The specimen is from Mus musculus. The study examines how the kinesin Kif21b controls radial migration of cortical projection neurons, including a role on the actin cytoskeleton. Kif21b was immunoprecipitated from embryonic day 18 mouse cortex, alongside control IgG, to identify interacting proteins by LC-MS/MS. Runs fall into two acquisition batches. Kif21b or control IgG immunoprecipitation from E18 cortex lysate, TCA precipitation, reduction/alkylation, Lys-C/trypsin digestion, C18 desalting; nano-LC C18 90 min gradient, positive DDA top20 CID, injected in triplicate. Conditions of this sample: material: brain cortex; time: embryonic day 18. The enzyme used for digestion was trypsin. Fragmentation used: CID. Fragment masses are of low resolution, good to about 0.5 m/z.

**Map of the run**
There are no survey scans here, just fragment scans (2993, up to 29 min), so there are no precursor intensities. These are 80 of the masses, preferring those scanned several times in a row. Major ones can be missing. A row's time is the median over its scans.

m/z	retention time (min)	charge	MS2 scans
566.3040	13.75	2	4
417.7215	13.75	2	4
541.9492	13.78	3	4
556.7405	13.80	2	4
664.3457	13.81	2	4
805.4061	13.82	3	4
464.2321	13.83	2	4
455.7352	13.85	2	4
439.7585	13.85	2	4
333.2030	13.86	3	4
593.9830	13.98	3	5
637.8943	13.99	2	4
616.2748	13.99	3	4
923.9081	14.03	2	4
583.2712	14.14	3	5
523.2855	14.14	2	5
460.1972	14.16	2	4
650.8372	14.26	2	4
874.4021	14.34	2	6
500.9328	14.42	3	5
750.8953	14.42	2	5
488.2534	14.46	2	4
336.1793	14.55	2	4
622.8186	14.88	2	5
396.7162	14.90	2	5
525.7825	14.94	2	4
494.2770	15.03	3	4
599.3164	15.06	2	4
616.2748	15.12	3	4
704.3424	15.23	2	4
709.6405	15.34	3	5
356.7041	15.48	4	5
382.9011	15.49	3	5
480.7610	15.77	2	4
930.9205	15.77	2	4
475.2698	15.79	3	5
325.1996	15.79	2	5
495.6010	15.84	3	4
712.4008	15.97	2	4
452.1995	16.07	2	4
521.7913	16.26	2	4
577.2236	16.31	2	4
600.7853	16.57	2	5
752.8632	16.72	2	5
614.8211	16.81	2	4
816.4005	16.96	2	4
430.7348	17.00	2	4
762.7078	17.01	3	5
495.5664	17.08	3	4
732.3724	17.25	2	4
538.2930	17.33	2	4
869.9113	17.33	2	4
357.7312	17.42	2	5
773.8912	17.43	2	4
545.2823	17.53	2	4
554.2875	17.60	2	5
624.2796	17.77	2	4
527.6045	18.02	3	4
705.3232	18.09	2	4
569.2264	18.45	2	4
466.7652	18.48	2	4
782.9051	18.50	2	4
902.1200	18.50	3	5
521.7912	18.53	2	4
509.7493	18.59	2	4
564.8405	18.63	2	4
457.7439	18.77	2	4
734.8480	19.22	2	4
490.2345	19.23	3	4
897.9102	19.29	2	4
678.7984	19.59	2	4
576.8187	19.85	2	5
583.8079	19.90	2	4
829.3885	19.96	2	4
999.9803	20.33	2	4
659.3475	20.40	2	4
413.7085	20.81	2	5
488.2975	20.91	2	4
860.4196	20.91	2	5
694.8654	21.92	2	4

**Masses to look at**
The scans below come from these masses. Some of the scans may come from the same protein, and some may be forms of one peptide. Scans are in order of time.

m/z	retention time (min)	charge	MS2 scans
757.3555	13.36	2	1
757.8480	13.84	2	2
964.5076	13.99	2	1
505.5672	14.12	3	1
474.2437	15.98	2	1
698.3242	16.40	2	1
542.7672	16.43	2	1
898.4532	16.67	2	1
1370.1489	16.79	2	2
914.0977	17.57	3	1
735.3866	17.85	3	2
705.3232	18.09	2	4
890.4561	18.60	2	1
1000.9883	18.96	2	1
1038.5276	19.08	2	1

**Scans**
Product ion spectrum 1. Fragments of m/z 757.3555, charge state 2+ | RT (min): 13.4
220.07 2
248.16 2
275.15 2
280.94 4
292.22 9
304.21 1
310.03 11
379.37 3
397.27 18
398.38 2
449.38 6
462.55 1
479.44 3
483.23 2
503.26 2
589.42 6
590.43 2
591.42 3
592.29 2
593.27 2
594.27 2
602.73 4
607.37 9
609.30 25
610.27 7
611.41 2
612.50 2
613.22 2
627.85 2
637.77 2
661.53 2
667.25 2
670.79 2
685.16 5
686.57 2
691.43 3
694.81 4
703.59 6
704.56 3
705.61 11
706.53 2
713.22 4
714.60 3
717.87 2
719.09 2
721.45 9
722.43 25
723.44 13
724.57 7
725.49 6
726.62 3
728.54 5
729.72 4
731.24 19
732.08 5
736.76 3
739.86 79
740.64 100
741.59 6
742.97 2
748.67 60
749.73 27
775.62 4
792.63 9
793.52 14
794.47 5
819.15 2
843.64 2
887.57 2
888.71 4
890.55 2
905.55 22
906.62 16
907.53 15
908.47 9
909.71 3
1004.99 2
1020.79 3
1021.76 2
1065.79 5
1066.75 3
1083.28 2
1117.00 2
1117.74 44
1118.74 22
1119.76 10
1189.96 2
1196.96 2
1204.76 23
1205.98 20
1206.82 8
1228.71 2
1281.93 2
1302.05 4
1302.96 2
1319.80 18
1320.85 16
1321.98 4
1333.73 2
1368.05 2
Explained peaks: y4 (449.38), y5 +C[Carbamidomethyl] (609.30), y6 +I (722.43), y7 +A (793.52), y8 +N (907.53), y10 +PI (1117.74), y11 +S (1204.76), y12 +D (1319.80), b3 +GHD (310.03), b4 +S (397.27), b6 +PI (607.37), b7 +N (721.45), b9 +AI (905.55), y5-H2O (591.42), b3-H2O (292.22), b4-H2O (379.37), b6-H2O (589.42), b9-H2O (887.57), precursor-H2O++ (748.67), b4 isotope (398.38), b6-H2O isotope (590.43), y5 isotope (610.27), y6 isotope (723.44), y7 isotope (794.47), b9 isotope (906.62), y8 isotope (908.47), y10 isotope (1118.74), y12 isotope (1320.85)
Candidate peptides:
- GHDSPINAIC[Carbamidomethyl]TNSK (confident, 99%)
Source protein: Kinesin-like protein KIF21B (Kif21b, Q9QXL1)

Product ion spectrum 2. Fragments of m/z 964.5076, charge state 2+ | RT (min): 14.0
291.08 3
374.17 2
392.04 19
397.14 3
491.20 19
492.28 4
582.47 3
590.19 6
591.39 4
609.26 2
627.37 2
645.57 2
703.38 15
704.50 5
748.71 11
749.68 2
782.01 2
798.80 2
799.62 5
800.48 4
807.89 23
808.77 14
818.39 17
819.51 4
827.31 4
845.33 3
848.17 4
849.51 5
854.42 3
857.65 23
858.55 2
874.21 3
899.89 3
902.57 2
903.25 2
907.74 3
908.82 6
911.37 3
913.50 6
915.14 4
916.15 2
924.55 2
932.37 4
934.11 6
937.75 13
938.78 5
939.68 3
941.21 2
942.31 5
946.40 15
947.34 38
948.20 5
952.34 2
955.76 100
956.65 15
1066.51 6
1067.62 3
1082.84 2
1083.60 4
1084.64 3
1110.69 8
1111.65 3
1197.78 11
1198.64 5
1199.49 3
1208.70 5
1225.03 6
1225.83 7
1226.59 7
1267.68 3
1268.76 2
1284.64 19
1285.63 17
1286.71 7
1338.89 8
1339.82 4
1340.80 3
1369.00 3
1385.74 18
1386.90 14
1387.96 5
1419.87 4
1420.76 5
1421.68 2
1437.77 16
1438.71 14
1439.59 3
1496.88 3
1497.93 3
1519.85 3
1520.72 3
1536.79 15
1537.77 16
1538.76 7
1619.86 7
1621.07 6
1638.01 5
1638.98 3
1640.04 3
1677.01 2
Explained peaks: y3 +GSK (291.08), y4 +T (392.04), y5 +V (491.20), y8 +DLV (818.39), y10 +QH (1083.60), y11 +N (1197.78), y12 +S (1284.64), y13 +T (1385.74), y15++ +TQ (807.89), y16++ +V (857.65), b8 (845.33), b10 +QH (1110.69), b13 +DLV (1437.77), b14 +V (1536.79), b15 +T (1638.01), y4-H2O (374.17), y10-NH3 (1066.51), y12-NH3 (1267.68), b4-H2O (397.14), b6-NH3 (627.37), b8-H2O (827.31), b11-NH3 (1208.70), b13-H2O (1419.87), b13-NH3 (1420.76), b14-NH3 (1519.85), b15-H2O (1619.86), b16-H2O (1677.01), y7 or a7 (703.38), precursor-H2O++ (955.76), y5 isotope (492.28), y8 isotope (819.51), y10-NH3 isotope (1067.62), y10 isotope (1084.64), b10 isotope (1111.65), y11 isotope (1198.64), y12-NH3 isotope (1268.76), y12 isotope (1285.63), y13 isotope (1386.90), b13-NH3 isotope (1421.68), b13 isotope (1438.71), b14-NH3 isotope (1520.72), b14 isotope (1537.77), b15 isotope (1638.98)
Candidate peptides:
- LTVTQTSNQHDLVVTGSK (confident, 99%)
Source protein: Kinesin-like protein KIF21B (Kif21b, Q9QXL1)

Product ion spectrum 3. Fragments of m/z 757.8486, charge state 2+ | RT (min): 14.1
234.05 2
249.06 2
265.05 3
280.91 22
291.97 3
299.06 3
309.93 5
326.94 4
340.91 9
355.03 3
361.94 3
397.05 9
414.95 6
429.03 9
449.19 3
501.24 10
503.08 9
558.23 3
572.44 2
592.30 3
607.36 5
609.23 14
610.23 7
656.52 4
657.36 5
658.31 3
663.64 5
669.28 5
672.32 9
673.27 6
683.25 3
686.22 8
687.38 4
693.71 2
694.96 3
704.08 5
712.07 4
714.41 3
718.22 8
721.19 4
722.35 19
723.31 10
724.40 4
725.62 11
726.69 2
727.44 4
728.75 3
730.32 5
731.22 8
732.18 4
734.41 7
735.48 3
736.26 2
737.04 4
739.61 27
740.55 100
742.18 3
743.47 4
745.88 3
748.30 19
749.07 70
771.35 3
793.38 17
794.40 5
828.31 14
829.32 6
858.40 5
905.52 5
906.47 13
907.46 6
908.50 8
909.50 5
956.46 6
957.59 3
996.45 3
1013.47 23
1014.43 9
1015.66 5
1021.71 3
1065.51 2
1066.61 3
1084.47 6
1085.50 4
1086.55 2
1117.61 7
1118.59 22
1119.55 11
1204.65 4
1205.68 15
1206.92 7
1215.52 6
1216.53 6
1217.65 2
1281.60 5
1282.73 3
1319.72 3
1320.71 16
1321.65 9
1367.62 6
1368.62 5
Explained peaks: y4 (449.19), y5 +C[Carbamidomethyl] (609.23), y8 +N[Deamidated]AI (908.50), y10 +PI (1118.59), y11 +S (1205.68), y12 +D (1320.71), b6 (607.36), b9 +N[Deamidated]AI (906.47), b10 +C[Carbamidomethyl] (1066.61), b12 +TN (1281.60), b13 +S (1368.62), y5-NH3 (592.30), y6 or b7 (722.35), y7 or b8 (793.38), precursor-H2O++ (749.07), y5 isotope (610.23), b9 isotope (907.46), y8 isotope (909.50), y10 isotope (1119.55), b12 isotope (1282.73), y12 isotope (1321.65)
Candidate peptides:
- GHDSPIN[Deamidated]AIC[Carbamidomethyl]TNSK (possible, 45%)
- GHDSPINAIC[Carbamidomethyl]TN[Deamidated]SK (unlikely, 20%)
Source protein: Kinesin-like protein KIF21B (Kif21b, Q9QXL1), if the peptide is right

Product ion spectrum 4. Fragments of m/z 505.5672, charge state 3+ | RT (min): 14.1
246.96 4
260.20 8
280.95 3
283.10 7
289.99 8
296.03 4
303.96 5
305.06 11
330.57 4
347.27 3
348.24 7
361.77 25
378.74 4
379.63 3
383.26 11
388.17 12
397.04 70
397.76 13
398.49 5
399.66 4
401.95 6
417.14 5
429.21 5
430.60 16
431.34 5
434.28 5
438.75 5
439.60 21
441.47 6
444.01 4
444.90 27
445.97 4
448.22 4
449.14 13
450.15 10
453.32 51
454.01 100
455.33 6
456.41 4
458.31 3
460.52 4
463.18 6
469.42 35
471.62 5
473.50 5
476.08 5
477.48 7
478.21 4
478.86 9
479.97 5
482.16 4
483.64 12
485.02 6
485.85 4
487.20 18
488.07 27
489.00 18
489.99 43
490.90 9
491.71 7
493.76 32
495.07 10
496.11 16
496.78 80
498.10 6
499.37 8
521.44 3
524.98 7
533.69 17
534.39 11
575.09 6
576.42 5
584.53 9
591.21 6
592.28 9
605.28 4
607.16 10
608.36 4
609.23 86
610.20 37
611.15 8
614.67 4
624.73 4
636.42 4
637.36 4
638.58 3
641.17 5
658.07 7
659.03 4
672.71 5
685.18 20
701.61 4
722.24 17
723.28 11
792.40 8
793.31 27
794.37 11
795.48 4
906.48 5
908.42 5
Relative to scan 1, the neutral mass is about 0.98 Da heavier. Recurring here: scan 1's b6, y4 and y5.
Explained peaks: y4 (449.14), y5 +C[Carbamidomethyl] (609.23), y5++ (305.06), y8 +N[Deamidated]AI (908.42), b6 (607.16), b9++ +N[Deamidated]AI (454.01), b10++ +C[Carbamidomethyl] (533.69), b11++ +T (584.53), b13++ +NS (685.18), y5-H2O (591.21), b5-H2O (476.08), b7++ or y6++ (361.77), b8-H2O++ or y7-H2O++ (388.17), b4 or y7++ (397.04), y6 or b7 (722.24), y7 or b8 (793.31), b6 isotope (608.36), y5 isotope (610.20)
Candidate peptides:
- GHDSPIN[Deamidated]AIC[Carbamidomethyl]TNSK (likely, 70%)
Source protein: Kinesin-like protein KIF21B (Kif21b, Q9QXL1), if the peptide is right

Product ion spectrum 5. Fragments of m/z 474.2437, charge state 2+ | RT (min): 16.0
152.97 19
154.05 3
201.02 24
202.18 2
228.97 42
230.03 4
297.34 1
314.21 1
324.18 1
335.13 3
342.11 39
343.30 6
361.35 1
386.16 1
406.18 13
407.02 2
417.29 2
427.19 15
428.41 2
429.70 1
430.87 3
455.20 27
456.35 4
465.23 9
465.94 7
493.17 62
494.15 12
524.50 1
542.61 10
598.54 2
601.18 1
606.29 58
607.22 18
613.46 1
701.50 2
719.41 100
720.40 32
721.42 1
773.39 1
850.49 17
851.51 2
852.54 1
Explained peaks: y2 +C[Carbamidomethyl]R (335.13), y3 +A (406.18), y4 +S (493.17), y5 +L (606.29), y6 +L (719.41), y7 +M (850.49), b2 +PM (228.97), b3 +L (342.11), b4 +L (455.20), b7 +SAC[Carbamidomethyl] (773.39), y6-H2O (701.50), b3-H2O (324.18), a2 (201.02), a3 (314.21), a4 (427.19), precursor-H2O++ (465.23), y3 isotope (407.02), b4 isotope (456.35), y4 isotope (494.15), y5 isotope (607.22), y6 isotope (720.40), y7 isotope (851.51)
Candidate peptides:
- PMLLSAC[Carbamidomethyl]R (confident, 99%)
Source protein: Kinesin-like protein KIF21B (Kif21b, Q9QXL1)

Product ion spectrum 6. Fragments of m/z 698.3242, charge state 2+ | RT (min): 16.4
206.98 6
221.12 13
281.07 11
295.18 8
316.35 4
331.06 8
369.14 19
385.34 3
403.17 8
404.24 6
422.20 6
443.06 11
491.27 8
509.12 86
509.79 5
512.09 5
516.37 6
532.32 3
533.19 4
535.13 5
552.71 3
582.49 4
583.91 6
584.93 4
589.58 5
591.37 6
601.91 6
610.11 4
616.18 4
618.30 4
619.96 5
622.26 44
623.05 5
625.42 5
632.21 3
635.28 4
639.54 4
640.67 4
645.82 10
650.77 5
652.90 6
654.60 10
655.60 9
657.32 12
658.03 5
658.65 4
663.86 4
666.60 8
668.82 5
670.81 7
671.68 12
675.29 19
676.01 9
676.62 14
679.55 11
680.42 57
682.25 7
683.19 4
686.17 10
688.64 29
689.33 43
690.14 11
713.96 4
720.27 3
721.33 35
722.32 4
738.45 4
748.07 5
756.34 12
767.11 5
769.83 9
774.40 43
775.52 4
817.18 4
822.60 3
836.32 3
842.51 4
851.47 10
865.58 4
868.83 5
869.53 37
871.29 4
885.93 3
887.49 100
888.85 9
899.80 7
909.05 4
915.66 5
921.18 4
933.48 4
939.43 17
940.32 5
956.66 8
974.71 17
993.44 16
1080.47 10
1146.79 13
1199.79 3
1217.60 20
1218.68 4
Explained peaks: y4 (422.20), y5 +S (509.12), y6 +I (622.26), y7 +V (721.33), y10 +SGQ (993.44), y11 +S (1080.47), b4 (403.17), b7 +SGQ (675.29), b8 +V (774.40), b9 +I (887.49), b13 (1217.60), b7-H2O (657.32), b8-H2O (756.34), b9-H2O (869.53), precursor-H2O++ (689.33), y7 isotope (722.32), b8 isotope (775.52), b13 isotope (1218.68)
Candidate peptides:
- TLTSSGQVISGDAC[Carbamidomethyl] (confident, 99%)
Source protein: Kinesin-like protein KIF21B (Kif21b, Q9QXL1)

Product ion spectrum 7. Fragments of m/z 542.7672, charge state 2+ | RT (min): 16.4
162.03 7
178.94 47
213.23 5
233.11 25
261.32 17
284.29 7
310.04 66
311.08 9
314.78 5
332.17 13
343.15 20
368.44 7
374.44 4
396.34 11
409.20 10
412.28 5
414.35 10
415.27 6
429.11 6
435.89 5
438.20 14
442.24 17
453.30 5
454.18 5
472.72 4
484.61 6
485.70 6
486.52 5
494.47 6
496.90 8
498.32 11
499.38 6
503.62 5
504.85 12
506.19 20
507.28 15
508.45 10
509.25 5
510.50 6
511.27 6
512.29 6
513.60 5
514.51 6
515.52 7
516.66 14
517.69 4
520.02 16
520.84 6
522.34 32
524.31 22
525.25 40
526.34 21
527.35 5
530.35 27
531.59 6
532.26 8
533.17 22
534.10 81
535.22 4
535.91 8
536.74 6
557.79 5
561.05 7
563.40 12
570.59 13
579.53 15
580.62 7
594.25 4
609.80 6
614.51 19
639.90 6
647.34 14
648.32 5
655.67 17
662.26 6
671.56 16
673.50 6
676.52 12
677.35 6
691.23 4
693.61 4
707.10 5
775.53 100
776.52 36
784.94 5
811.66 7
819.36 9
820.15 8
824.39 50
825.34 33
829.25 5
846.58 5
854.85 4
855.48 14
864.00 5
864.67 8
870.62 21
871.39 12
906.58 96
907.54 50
Explained peaks: y1 +C[Carbamidomethyl] (178.94), y2 +M (310.04), y4 +PV (506.19), y5 +G (563.40), y8 +GHI (870.62), b5 (522.34), b6 +G (579.53), b8 +PV (775.53), b9 +M (906.58), y3 or b4 (409.20), b7 or y6 (676.52), precursor-H2O++ (534.10), b6 isotope (580.62), b8 isotope (776.52), b9 isotope (907.54)
Candidate peptides:
- LTGHIGPVMC[Carbamidomethyl] (probable, 90%)
- LTGHLGPVMC[Carbamidomethyl] (unlikely, 10%)
Source protein: Kinesin-like protein KIF21B (Kif21b, Q9QXL1) (or a close relative)

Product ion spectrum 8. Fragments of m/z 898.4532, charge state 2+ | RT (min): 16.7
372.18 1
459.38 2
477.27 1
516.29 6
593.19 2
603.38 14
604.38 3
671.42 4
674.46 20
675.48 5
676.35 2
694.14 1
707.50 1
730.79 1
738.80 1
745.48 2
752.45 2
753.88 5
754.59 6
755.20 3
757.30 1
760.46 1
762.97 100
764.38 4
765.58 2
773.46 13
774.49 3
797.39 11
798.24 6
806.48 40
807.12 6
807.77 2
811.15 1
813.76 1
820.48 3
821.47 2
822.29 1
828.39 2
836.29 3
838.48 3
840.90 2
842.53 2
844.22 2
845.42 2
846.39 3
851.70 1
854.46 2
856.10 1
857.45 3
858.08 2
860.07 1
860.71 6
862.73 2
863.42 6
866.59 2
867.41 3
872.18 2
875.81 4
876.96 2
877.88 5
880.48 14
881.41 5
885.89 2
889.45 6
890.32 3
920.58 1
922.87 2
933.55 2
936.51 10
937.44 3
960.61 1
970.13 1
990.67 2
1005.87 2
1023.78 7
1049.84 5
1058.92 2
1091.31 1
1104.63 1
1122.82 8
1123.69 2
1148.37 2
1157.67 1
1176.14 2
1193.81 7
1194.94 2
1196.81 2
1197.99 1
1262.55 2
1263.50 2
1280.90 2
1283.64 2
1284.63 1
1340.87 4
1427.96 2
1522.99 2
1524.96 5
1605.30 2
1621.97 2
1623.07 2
Explained peaks: y6 (603.38), y7 +A (674.46), y8 +V (773.46), y9 +Y (936.51), y10 +L (1049.84), y13 +GSM[Oxidation] (1340.87), y15 +PS (1524.96), y15++ (762.97), y16++ +S (806.48), b9 (860.71), b10 +Y (1023.78), b11 +V (1122.82), b12 +A (1193.81), b13 +S (1280.90), b17 (1621.97), y16-H2O++ (797.39), b9-H2O (842.53), y6 isotope (604.38), y7 isotope (675.48), y8 isotope (774.49), y9 isotope (937.44), b11 isotope (1123.69), b12 isotope (1194.94), b17 isotope (1623.07)
Candidate peptides:
- ALSPSGSM[Oxidation]LYVASGNAVR (confident, 99%)
Source protein: Kinesin-like protein KIF21B (Kif21b, Q9QXL1)

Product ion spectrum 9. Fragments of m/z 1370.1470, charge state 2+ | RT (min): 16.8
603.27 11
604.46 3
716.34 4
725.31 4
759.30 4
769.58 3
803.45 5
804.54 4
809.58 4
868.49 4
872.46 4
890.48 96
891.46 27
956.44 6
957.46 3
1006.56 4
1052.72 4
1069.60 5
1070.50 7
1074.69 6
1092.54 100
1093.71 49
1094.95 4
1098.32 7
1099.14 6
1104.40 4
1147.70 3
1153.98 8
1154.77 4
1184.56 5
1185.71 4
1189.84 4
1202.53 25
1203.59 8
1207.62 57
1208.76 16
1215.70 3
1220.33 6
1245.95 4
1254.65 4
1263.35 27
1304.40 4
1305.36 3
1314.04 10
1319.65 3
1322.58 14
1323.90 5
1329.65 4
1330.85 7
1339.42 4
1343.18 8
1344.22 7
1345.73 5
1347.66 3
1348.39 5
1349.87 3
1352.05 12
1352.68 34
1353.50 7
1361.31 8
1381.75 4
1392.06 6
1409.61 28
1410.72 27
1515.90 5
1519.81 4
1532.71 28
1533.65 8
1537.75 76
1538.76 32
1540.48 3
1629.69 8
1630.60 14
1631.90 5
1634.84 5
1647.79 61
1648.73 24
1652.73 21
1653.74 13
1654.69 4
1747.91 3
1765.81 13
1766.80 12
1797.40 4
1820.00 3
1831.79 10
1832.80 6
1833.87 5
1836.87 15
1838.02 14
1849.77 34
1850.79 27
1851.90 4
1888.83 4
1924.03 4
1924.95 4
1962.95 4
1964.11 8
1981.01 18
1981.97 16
Explained peaks: y6 (716.34), y7 +S (803.45), y8 +S (890.48), y10 +SD (1092.54), y11 +D (1207.62), y12 +D (1322.58), y13 +S (1409.61), y14 +K (1537.75), y15 +D (1652.73), y16 +L (1765.81), y17 +A (1836.87), y18 +S (1924.03), y19 +G (1981.01), y24++ (1263.35), y25++ +T (1314.04), b7 (759.30), b12 (1202.53), b15 +KSD (1532.71), b16 +D (1647.79), b18 +SD (1849.77), y8-H2O (872.46), y14-H2O (1519.81), y16-H2O (1747.91), y19-H2O (1962.95), b10-H2O (956.44), b11-H2O (1069.60), b11-NH3 (1070.50), b12-H2O (1184.56), b16-H2O (1629.69), b18-H2O (1831.79), y5 or a6 (603.27), y8 isotope (891.46), y10 isotope (1093.71), b12-H2O isotope (1185.71), b12 isotope (1203.59), y11 isotope (1208.76), y13 isotope (1410.72), b15 isotope (1533.65), y14 isotope (1538.76), b16 isotope (1648.73), y15 isotope (1653.74), y16 isotope (1766.80), y17 isotope (1838.02), b18 isotope (1850.79), y18 isotope (1924.95), y19 isotope (1981.97)
Candidate peptides:
- LTSNQSQGSALDKSDDSDSSLSEVLR (confident, 99%)
Source protein: Kinesin-like protein KIF21B (Kif21b, Q9QXL1)

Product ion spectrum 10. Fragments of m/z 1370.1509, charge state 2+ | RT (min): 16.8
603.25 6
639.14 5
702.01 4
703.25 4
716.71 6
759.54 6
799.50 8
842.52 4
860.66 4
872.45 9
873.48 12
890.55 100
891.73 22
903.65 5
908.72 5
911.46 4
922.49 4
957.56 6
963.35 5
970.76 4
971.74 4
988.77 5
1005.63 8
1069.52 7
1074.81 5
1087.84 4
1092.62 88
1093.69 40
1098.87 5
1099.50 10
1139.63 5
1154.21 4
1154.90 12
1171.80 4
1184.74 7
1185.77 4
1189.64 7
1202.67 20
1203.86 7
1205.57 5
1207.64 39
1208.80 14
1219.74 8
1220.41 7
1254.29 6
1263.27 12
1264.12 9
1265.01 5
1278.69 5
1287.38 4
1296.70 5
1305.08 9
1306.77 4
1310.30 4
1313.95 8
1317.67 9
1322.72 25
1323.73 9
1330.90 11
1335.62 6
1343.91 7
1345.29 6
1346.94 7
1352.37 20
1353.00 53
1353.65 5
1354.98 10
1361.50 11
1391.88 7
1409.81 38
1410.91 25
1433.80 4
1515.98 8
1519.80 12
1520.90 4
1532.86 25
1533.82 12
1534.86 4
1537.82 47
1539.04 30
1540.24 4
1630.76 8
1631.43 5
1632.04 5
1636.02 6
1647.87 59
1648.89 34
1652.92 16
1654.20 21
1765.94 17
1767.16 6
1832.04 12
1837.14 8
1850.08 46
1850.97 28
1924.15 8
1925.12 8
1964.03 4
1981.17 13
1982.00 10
Same precursor as scan 9 and at about the same time. Recurring here: scan 9's y13, y14, y15, y16, y18, y19, y24++ and y25++.
Explained peaks: y8 (890.55), y9 +D (1005.63), y10 +S (1092.62), y11 +D (1207.64), y12 +D (1322.72), y13 +S (1409.81), y14 +K (1537.82), y15 +D (1652.92), y16 +L (1765.94), y18 +SA (1924.15), y19 +G (1981.17), y23++ (1219.74), y24++ +S (1263.27), y25++ +T (1313.95), b7 (759.54), b9 +GS (903.65), b12 +ALD (1202.67), b13 +K (1330.90), b15 +SD (1532.86), b16 +D (1647.87), b18 +SD (1850.08), y8-NH3 (873.48), y11-H2O (1189.64), y14-H2O (1519.80), y19-NH3 (1964.03), b8-NH3 (799.50), b10-NH3 (957.56), b12-H2O (1184.74), b16-NH3 (1630.76), precursor-H2O++ (1361.50), y8 isotope (891.73), y10 isotope (1093.69), b12 isotope (1203.86), y11 isotope (1208.80), y12 isotope (1323.73), y13 isotope (1410.91), b15 isotope (1533.82), b16 isotope (1648.89), b18 isotope (1850.97), y18 isotope (1925.12), y19 isotope (1982.00)
Candidate peptides:
- LTSNQSQGSALDKSDDSDSSLSEVLR (confident, 99%)
Source protein: Kinesin-like protein KIF21B (Kif21b, Q9QXL1)

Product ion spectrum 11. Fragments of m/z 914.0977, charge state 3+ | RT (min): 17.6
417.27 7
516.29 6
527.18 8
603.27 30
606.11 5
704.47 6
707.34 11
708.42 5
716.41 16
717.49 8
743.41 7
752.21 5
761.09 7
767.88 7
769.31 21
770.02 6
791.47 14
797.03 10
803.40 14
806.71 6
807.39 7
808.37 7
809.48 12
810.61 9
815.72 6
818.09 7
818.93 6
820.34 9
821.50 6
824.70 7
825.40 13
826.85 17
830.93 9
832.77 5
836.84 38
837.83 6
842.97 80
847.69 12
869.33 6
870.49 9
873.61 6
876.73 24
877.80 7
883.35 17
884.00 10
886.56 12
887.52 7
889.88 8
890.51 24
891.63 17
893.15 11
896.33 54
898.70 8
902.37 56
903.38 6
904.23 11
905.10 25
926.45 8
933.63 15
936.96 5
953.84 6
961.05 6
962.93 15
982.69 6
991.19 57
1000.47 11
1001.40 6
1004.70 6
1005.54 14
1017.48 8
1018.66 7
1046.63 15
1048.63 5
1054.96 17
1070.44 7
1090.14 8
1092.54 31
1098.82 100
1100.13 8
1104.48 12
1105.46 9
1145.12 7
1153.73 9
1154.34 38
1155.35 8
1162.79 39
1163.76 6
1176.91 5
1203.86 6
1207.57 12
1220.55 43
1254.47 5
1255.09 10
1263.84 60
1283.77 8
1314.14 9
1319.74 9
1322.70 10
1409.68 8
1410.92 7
Against scan 10, the neutral mass is about 0.98 Da heavier. Recurring here: scan 10's y8, y9, y10, y11, y12, y13 and y25++.
Explained peaks: y4 (516.29), y5 +S (603.27), y6 +L (716.41), y7 +S (803.40), y8 +S (890.51), y9 +D (1005.54), y10 +S (1092.54), y11 +D (1207.57), y12 +D (1322.70), y13 +S (1409.68), y14++ +K (769.31), y15++ +D (826.85), y16++ +L (883.35), y18++ +SA (962.93), y19++ +G (991.19), y20++ +Q (1054.96), y21++ +S (1098.82), y22++ +Q (1162.79), y23++ +N[Deamidated] (1220.55), y24++ +S (1263.84), y24+++ (842.97), y25++ +T (1314.14), b4 (417.27), b25++ (1283.77), b5-H2O (527.18), b22-NH3++ or b22-H2O++ (1104.48), y6 isotope (717.49), y8 isotope (891.63)
Candidate peptides:
- LTSN[Deamidated]QSQGSALDKSDDSDSSLSEVLR (likely, 75%)
- LTSNQ[Deamidated]SQGSALDKSDDSDSSLSEVLR (unlikely, 20%)
Source protein: Kinesin-like protein KIF21B (Kif21b, Q9QXL1)

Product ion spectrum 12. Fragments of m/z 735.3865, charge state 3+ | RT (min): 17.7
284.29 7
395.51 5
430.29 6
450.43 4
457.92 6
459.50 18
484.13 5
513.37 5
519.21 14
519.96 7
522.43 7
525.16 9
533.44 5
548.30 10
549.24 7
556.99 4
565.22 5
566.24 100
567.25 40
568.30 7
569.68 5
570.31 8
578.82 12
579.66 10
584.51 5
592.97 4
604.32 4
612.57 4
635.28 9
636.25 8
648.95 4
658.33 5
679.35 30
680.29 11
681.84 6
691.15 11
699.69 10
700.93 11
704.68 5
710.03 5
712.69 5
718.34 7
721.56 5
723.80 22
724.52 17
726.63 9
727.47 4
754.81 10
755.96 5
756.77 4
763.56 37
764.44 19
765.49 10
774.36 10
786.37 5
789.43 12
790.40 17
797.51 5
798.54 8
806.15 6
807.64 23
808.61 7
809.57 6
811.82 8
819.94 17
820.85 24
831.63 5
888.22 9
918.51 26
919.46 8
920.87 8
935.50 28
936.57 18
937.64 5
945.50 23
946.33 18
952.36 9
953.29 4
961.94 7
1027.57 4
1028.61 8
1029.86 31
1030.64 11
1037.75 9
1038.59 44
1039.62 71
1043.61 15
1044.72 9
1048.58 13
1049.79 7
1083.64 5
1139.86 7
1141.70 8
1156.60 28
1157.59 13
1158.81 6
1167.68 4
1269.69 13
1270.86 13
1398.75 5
Explained peaks: y2 +HK (284.29), y5 +PNA (566.24), y6 +I (679.35), y7 +Q (807.64), y8 +Q (935.50), y9 +I (1048.58), y12++ +QEL (710.03), y13++ +Q (774.36), y14++ +D (831.63), y15++ +L (888.22), y16++ +D (945.50), y17++ +W (1038.59), b3 +KWD (430.29), b5 +LD (658.33), b6 +Q (786.37), b8 +QE (1043.61), b9 +L (1156.60), b9++ (578.82), b10 +I (1269.69), b10++ (635.28), b11++ +Q (699.69), b12++ +Q (763.56), b13++ +I (819.94), b17++ (1029.86), y5-H2O (548.30), y7-H2O (789.43), y7-NH3 (790.40), y8-NH3 (918.51), y12-H2O++ (700.93), y9++ or b4-H2O (525.16), y5 isotope (567.25), y6 isotope (680.29), y7 isotope (808.61), y8-NH3 isotope (919.46), y8 isotope (936.57), b8 isotope (1044.72), b9 isotope (1157.59), b10 isotope (1270.86)
Candidate peptides:
- KWDLDQQELIQQIPNAHK (confident, 99%)
Source protein: Kinesin-like protein KIF21B (Kif21b, Q9QXL1)

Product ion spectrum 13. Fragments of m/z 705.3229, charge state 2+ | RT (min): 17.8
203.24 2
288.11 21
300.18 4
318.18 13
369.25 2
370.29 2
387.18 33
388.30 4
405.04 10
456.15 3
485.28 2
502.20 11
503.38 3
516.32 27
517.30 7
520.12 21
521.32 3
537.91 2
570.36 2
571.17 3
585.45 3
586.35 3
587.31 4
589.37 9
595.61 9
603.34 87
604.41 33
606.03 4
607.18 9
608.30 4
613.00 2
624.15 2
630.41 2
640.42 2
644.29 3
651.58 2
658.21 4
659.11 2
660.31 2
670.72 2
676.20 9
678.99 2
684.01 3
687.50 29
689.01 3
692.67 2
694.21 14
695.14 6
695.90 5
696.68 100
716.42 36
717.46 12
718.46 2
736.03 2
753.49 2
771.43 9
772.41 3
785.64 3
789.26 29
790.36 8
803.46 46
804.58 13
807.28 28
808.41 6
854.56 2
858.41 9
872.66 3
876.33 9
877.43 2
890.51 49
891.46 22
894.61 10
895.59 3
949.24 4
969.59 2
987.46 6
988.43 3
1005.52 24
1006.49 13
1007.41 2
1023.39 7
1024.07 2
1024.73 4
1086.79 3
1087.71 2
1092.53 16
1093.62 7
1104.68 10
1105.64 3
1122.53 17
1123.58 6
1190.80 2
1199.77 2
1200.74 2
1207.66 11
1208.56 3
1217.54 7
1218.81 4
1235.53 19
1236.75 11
Against scan 9, this peptide measures about 1329.65 Da lighter. Shared peaks include scan 9's y6, y7, y8, y10 and y11. Shifted by that mass: that scan's b16 to 318.18 (b3 here), b18 to 520.12 (b5 here).
Explained peaks: y2 +LR (288.11), y3 +V (387.18), y4 +E (516.32), y5 +S (603.34), y6 +L (716.42), y7 +S (803.46), y8 +S (890.51), y9 +D (1005.52), y10 +S (1092.53), y11 +D (1207.66), b3 +SDD (318.18), b4 +S (405.04), b5 +D (520.12), b6 +S (607.18), b7 +S (694.21), b8 +L (807.28), b10 +SE (1023.39), b11 +V (1122.53), b12 +L (1235.53), y5-NH3 (586.35), y9-H2O (987.46), b3-H2O (300.18), b5-H2O (502.20), b7-H2O (676.20), b8-H2O (789.26), b9-H2O (876.33), b12-H2O (1217.54), precursor-H2O++ (696.68), y3 isotope (388.30), y4 isotope (517.30), b5 isotope (521.32), y5 isotope (604.41), b6 isotope (608.30), b7 isotope (695.14), y6 isotope (717.46), b8-H2O isotope (790.36), y7 isotope (804.58), b8 isotope (808.41), b9-H2O isotope (877.43), y8 isotope (891.46), y9 isotope (1006.49), y10 isotope (1093.62), b11 isotope (1123.58), y11 isotope (1208.56)
Candidate peptides:
- SDDSDSSLSEVLR (confident, 99%)
Source protein: Kinesin-like protein KIF21B (Kif21b, Q9QXL1)

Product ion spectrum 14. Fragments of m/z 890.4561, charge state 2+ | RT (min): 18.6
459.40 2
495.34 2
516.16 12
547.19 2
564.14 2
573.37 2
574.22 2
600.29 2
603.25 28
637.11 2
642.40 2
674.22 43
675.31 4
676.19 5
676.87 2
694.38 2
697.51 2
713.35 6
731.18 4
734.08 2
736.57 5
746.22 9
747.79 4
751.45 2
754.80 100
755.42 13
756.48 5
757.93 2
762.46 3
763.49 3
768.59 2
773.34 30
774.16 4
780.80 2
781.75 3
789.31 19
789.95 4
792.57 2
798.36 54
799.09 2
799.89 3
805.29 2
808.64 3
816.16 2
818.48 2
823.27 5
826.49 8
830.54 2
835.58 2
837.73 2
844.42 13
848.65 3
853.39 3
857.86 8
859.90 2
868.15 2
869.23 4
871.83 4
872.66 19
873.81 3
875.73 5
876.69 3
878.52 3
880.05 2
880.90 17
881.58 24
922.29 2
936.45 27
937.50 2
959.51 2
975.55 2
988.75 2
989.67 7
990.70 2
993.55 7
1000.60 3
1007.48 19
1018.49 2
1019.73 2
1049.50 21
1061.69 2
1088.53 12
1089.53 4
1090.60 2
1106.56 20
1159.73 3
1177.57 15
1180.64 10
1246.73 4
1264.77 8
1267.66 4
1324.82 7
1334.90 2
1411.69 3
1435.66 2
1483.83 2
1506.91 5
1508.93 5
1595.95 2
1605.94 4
Relative to scan 8, this peptide measures about 15.99 Da lighter. Shared peaks include scan 8's y6, y7, y8, y9 and y10. Shifted by that mass, divided by the ion's charge: scan 8's b9 to 844.42, b10 to 1007.48, b11 to 1106.56, b12 to 1177.57, y15++ to 754.80.
Explained peaks: y5 (516.16), y6 +S (603.25), y7 +A (674.22), y8 +V (773.34), y9 +Y (936.45), y10 +L (1049.50), y11 +M (1180.64), y12 +S (1267.66), y14 +SG (1411.69), y15++ +P (754.80), y16++ +S (798.36), b8 (731.18), b9 +L (844.42), b10 +Y (1007.48), b11 +V (1106.56), b12 +A (1177.57), b15 +SGN (1435.66), y8-H2O (755.42), y16-H2O++ (789.31), b8-H2O (713.35), b9-H2O (826.49), b11-H2O (1088.53), b13-H2O (1246.73), precursor-H2O++ (881.58), y7 isotope (675.31), y8-H2O isotope (756.48), y8 isotope (774.16), y9 isotope (937.50), b11-H2O isotope (1089.53)
Candidate peptides:
- ALSPSGSMLYVASGNAVR (confident, 99%)
Source protein: Kinesin-like protein KIF21B (Kif21b, Q9QXL1)

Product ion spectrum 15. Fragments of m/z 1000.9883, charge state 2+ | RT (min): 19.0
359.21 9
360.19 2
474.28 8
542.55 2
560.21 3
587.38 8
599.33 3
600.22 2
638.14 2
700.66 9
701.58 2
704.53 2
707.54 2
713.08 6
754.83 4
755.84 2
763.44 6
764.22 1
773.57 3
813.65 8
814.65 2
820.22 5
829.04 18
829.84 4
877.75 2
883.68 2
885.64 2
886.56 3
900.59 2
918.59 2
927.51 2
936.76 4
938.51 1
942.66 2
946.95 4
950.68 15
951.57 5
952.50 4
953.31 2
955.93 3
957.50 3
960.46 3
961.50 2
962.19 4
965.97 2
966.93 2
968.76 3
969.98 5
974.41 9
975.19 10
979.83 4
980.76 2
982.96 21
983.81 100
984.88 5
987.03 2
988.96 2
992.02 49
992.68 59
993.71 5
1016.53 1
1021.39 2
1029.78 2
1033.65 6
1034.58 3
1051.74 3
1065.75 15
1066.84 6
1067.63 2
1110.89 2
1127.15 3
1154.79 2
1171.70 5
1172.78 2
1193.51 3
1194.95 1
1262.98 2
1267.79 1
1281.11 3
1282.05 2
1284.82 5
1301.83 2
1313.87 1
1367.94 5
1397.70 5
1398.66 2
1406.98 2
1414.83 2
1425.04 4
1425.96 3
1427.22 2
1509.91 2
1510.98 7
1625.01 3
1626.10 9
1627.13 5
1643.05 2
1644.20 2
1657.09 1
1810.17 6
Explained peaks: y3 +ALR (359.21), y4 +D (474.28), y5 +L (587.38), y6 +L (700.66), y7 +L (813.65), y8 +H (950.68), y9 +N[Deamidated] (1065.75), y12 +SSQ (1367.94), y13++ +G (713.08), y14++ +T (763.44), y15++ +M (829.04), y16++ +D (886.56), b12 (1301.83), b5-NH3 (560.21), b13-NH3 (1397.70), b14-H2O (1509.91), precursor-H2O++ (992.02), y3 isotope (360.19), y6 isotope (701.58), y7 isotope (814.65), y8 isotope (951.57), y9 isotope (1066.84), b13-NH3 isotope (1398.66)
Candidate peptides:
- QTDMTGSSQN[Deamidated]HLLLDALR (probable, 95%)
Source protein: Kinesin-like protein KIF21B (Kif21b, Q9QXL1)

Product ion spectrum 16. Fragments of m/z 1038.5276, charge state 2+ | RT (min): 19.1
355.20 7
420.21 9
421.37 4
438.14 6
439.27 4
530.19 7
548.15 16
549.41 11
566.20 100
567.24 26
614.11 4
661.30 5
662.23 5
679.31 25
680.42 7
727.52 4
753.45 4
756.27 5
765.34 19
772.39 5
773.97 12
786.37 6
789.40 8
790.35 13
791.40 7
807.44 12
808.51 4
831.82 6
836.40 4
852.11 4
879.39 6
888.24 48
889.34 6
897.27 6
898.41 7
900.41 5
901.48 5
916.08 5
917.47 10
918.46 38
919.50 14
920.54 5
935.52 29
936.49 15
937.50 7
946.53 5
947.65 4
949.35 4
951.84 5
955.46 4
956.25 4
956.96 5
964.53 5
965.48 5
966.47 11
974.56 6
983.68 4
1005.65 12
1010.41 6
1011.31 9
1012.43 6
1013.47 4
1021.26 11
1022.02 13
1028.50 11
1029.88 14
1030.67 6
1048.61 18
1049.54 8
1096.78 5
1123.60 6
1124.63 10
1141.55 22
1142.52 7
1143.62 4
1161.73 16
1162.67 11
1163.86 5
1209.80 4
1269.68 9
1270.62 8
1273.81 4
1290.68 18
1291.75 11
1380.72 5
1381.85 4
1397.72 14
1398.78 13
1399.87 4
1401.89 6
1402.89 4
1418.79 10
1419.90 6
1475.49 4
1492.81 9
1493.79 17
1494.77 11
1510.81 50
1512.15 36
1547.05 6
Compared with scan 12, the neutral mass is about 128.10 Da lighter. Recurring here: that scan's y5, y6, y7, y8, y9, y13++ and y15++. Moved by the same mass: scan 12's b5 to 530.19 (b4 here), b9 to 1028.50 (b8 here), b10 to 1141.55 (b9 here).
Explained peaks: y3 +AHK (355.20), y5 +PN (566.20), y6 +I (679.31), y7 +Q (807.44), y8 +Q (935.52), y9 +I (1048.61), y10 +L (1161.73), y11 +E (1290.68), y12 +Q (1418.79), y13++ +Q (773.97), y15++ +LD (888.24), b4 (530.19), b6 +QQ (786.37), b8 +EL (1028.50), b9 +I (1141.55), b10 +Q (1269.68), b11 +Q (1397.72), b12 +I (1510.81), y6-H2O (661.30), y7-H2O (789.40), y7-NH3 (790.35), y8-H2O (917.47), y8-NH3 (918.46), b7-NH3 (898.41), b8-H2O (1010.41), b9-H2O (1123.60), b11-NH3 (1380.72), b12-H2O (1492.81), b12-NH3 (1493.79), y5 isotope (567.24), y6 isotope (680.42), y7-NH3 isotope (791.40), y7 isotope (808.51), y8-NH3 isotope (919.50), y8 isotope (936.49), y9 isotope (1049.54), b9 isotope (1142.52), y10 isotope (1162.67), b10 isotope (1270.62), y11 isotope (1291.75), b11-NH3 isotope (1381.85), b11 isotope (1398.78), y12 isotope (1419.90), b12-NH3 isotope (1494.77)
Candidate peptides:
- WDLDQQELIQQIPNAHK (confident, 99%)
Source protein: Kinesin-like protein KIF21B (Kif21b, Q9QXL1)

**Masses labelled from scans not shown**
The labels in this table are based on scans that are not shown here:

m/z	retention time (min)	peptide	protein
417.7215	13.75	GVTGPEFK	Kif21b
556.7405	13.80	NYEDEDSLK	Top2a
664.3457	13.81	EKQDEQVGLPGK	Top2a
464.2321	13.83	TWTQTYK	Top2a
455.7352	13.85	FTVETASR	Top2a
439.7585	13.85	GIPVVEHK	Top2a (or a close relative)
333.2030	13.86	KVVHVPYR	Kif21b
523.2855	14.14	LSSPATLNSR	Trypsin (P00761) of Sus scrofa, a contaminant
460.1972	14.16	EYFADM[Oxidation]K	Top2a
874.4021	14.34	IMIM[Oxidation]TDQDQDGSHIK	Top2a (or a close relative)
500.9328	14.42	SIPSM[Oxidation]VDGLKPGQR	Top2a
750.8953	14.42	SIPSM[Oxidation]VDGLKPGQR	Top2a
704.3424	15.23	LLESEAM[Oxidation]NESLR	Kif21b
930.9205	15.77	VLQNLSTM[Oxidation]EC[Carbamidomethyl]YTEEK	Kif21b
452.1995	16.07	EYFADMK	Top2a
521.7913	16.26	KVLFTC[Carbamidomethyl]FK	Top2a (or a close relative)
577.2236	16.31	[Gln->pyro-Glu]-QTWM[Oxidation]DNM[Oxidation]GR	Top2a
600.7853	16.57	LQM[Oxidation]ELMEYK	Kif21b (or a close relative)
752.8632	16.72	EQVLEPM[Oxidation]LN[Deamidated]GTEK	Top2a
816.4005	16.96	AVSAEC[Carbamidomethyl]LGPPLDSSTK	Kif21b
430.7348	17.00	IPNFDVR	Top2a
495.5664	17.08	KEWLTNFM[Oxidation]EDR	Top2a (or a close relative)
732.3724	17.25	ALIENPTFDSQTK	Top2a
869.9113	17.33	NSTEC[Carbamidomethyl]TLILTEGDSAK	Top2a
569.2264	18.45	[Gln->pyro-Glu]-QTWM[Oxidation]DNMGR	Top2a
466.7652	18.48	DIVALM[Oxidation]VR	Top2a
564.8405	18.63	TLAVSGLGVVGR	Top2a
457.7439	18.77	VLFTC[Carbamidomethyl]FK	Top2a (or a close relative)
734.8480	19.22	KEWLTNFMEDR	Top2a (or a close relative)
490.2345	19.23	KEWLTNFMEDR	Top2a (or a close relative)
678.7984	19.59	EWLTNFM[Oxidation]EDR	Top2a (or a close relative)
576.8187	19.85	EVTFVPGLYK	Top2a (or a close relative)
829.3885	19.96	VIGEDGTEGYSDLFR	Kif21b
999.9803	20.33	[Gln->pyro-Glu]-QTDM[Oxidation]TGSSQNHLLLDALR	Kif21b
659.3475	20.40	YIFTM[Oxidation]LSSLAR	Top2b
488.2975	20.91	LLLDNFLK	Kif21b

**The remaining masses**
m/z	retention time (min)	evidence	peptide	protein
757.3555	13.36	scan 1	GHDSPINAIC[Carbamidomethyl]TNSK	Kif21b
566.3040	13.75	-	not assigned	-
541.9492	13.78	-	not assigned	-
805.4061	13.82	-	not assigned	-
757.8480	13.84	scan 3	GHDSPIN[Deamidated]AIC[Carbamidomethyl]TNSK (only a guess)	Kif21b, if the peptide is right
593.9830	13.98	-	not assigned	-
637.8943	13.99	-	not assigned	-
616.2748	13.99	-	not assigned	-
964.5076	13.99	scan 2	LTVTQTSNQHDLVVTGSK	Kif21b
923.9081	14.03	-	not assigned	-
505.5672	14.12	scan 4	GHDSPIN[Deamidated]AIC[Carbamidomethyl]TNSK (uncertain)	Kif21b, if the peptide is right
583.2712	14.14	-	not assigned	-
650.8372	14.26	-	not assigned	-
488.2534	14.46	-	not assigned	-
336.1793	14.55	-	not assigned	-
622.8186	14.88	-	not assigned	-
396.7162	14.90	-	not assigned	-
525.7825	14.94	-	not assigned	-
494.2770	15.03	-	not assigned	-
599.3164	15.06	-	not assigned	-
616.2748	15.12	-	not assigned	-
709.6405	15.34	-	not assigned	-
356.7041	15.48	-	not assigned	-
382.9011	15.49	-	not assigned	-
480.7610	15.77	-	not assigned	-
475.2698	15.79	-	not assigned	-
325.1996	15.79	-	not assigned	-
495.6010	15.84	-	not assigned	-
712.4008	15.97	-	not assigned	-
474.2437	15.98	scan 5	PMLLSAC[Carbamidomethyl]R	Kif21b
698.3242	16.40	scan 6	TLTSSGQVISGDAC[Carbamidomethyl]	Kif21b
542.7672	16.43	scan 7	LTGHIGPVMC[Carbamidomethyl]	Kif21b (or a close relative)
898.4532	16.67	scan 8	ALSPSGSM[Oxidation]LYVASGNAVR	Kif21b
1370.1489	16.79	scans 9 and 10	LTSNQSQGSALDKSDDSDSSLSEVLR	Kif21b
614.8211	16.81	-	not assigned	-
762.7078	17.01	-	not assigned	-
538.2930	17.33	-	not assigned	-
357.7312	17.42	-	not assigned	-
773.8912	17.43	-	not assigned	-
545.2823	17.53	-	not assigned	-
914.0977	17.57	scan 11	LTSN[Deamidated]QSQGSALDKSDDSDSSLSEVLR (site uncertain)	Kif21b
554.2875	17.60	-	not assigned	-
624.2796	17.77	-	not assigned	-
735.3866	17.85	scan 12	KWDLDQQELIQQIPNAHK	Kif21b
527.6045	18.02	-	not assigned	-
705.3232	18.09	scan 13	SDDSDSSLSEVLR	Kif21b
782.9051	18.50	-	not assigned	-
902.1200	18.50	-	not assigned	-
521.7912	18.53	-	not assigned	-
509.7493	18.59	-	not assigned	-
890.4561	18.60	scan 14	ALSPSGSMLYVASGNAVR	Kif21b
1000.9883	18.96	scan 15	QTDMTGSSQN[Deamidated]HLLLDALR	Kif21b
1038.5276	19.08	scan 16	WDLDQQELIQQIPNAHK	Kif21b
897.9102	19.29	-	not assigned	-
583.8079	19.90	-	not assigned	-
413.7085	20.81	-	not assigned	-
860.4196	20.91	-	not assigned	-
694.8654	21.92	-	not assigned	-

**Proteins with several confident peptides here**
- Scans 1, 2, 5, 6, 7, 8, 9, 10, 11, 12, 13, 14, 15 and 16: 11 peptides of Kinesin-like protein KIF21B (Kif21b, Q9QXL1). These scans cover residues 1065-1082, 1258-1283, 1387-1400, 1421-1438, 1451-1478, 1530-1547, 1560-1567 and 1587-1600 of its 1668 residues. 1 of the peptides could also come from a close relative. Scans 3 and 4 may belong here too.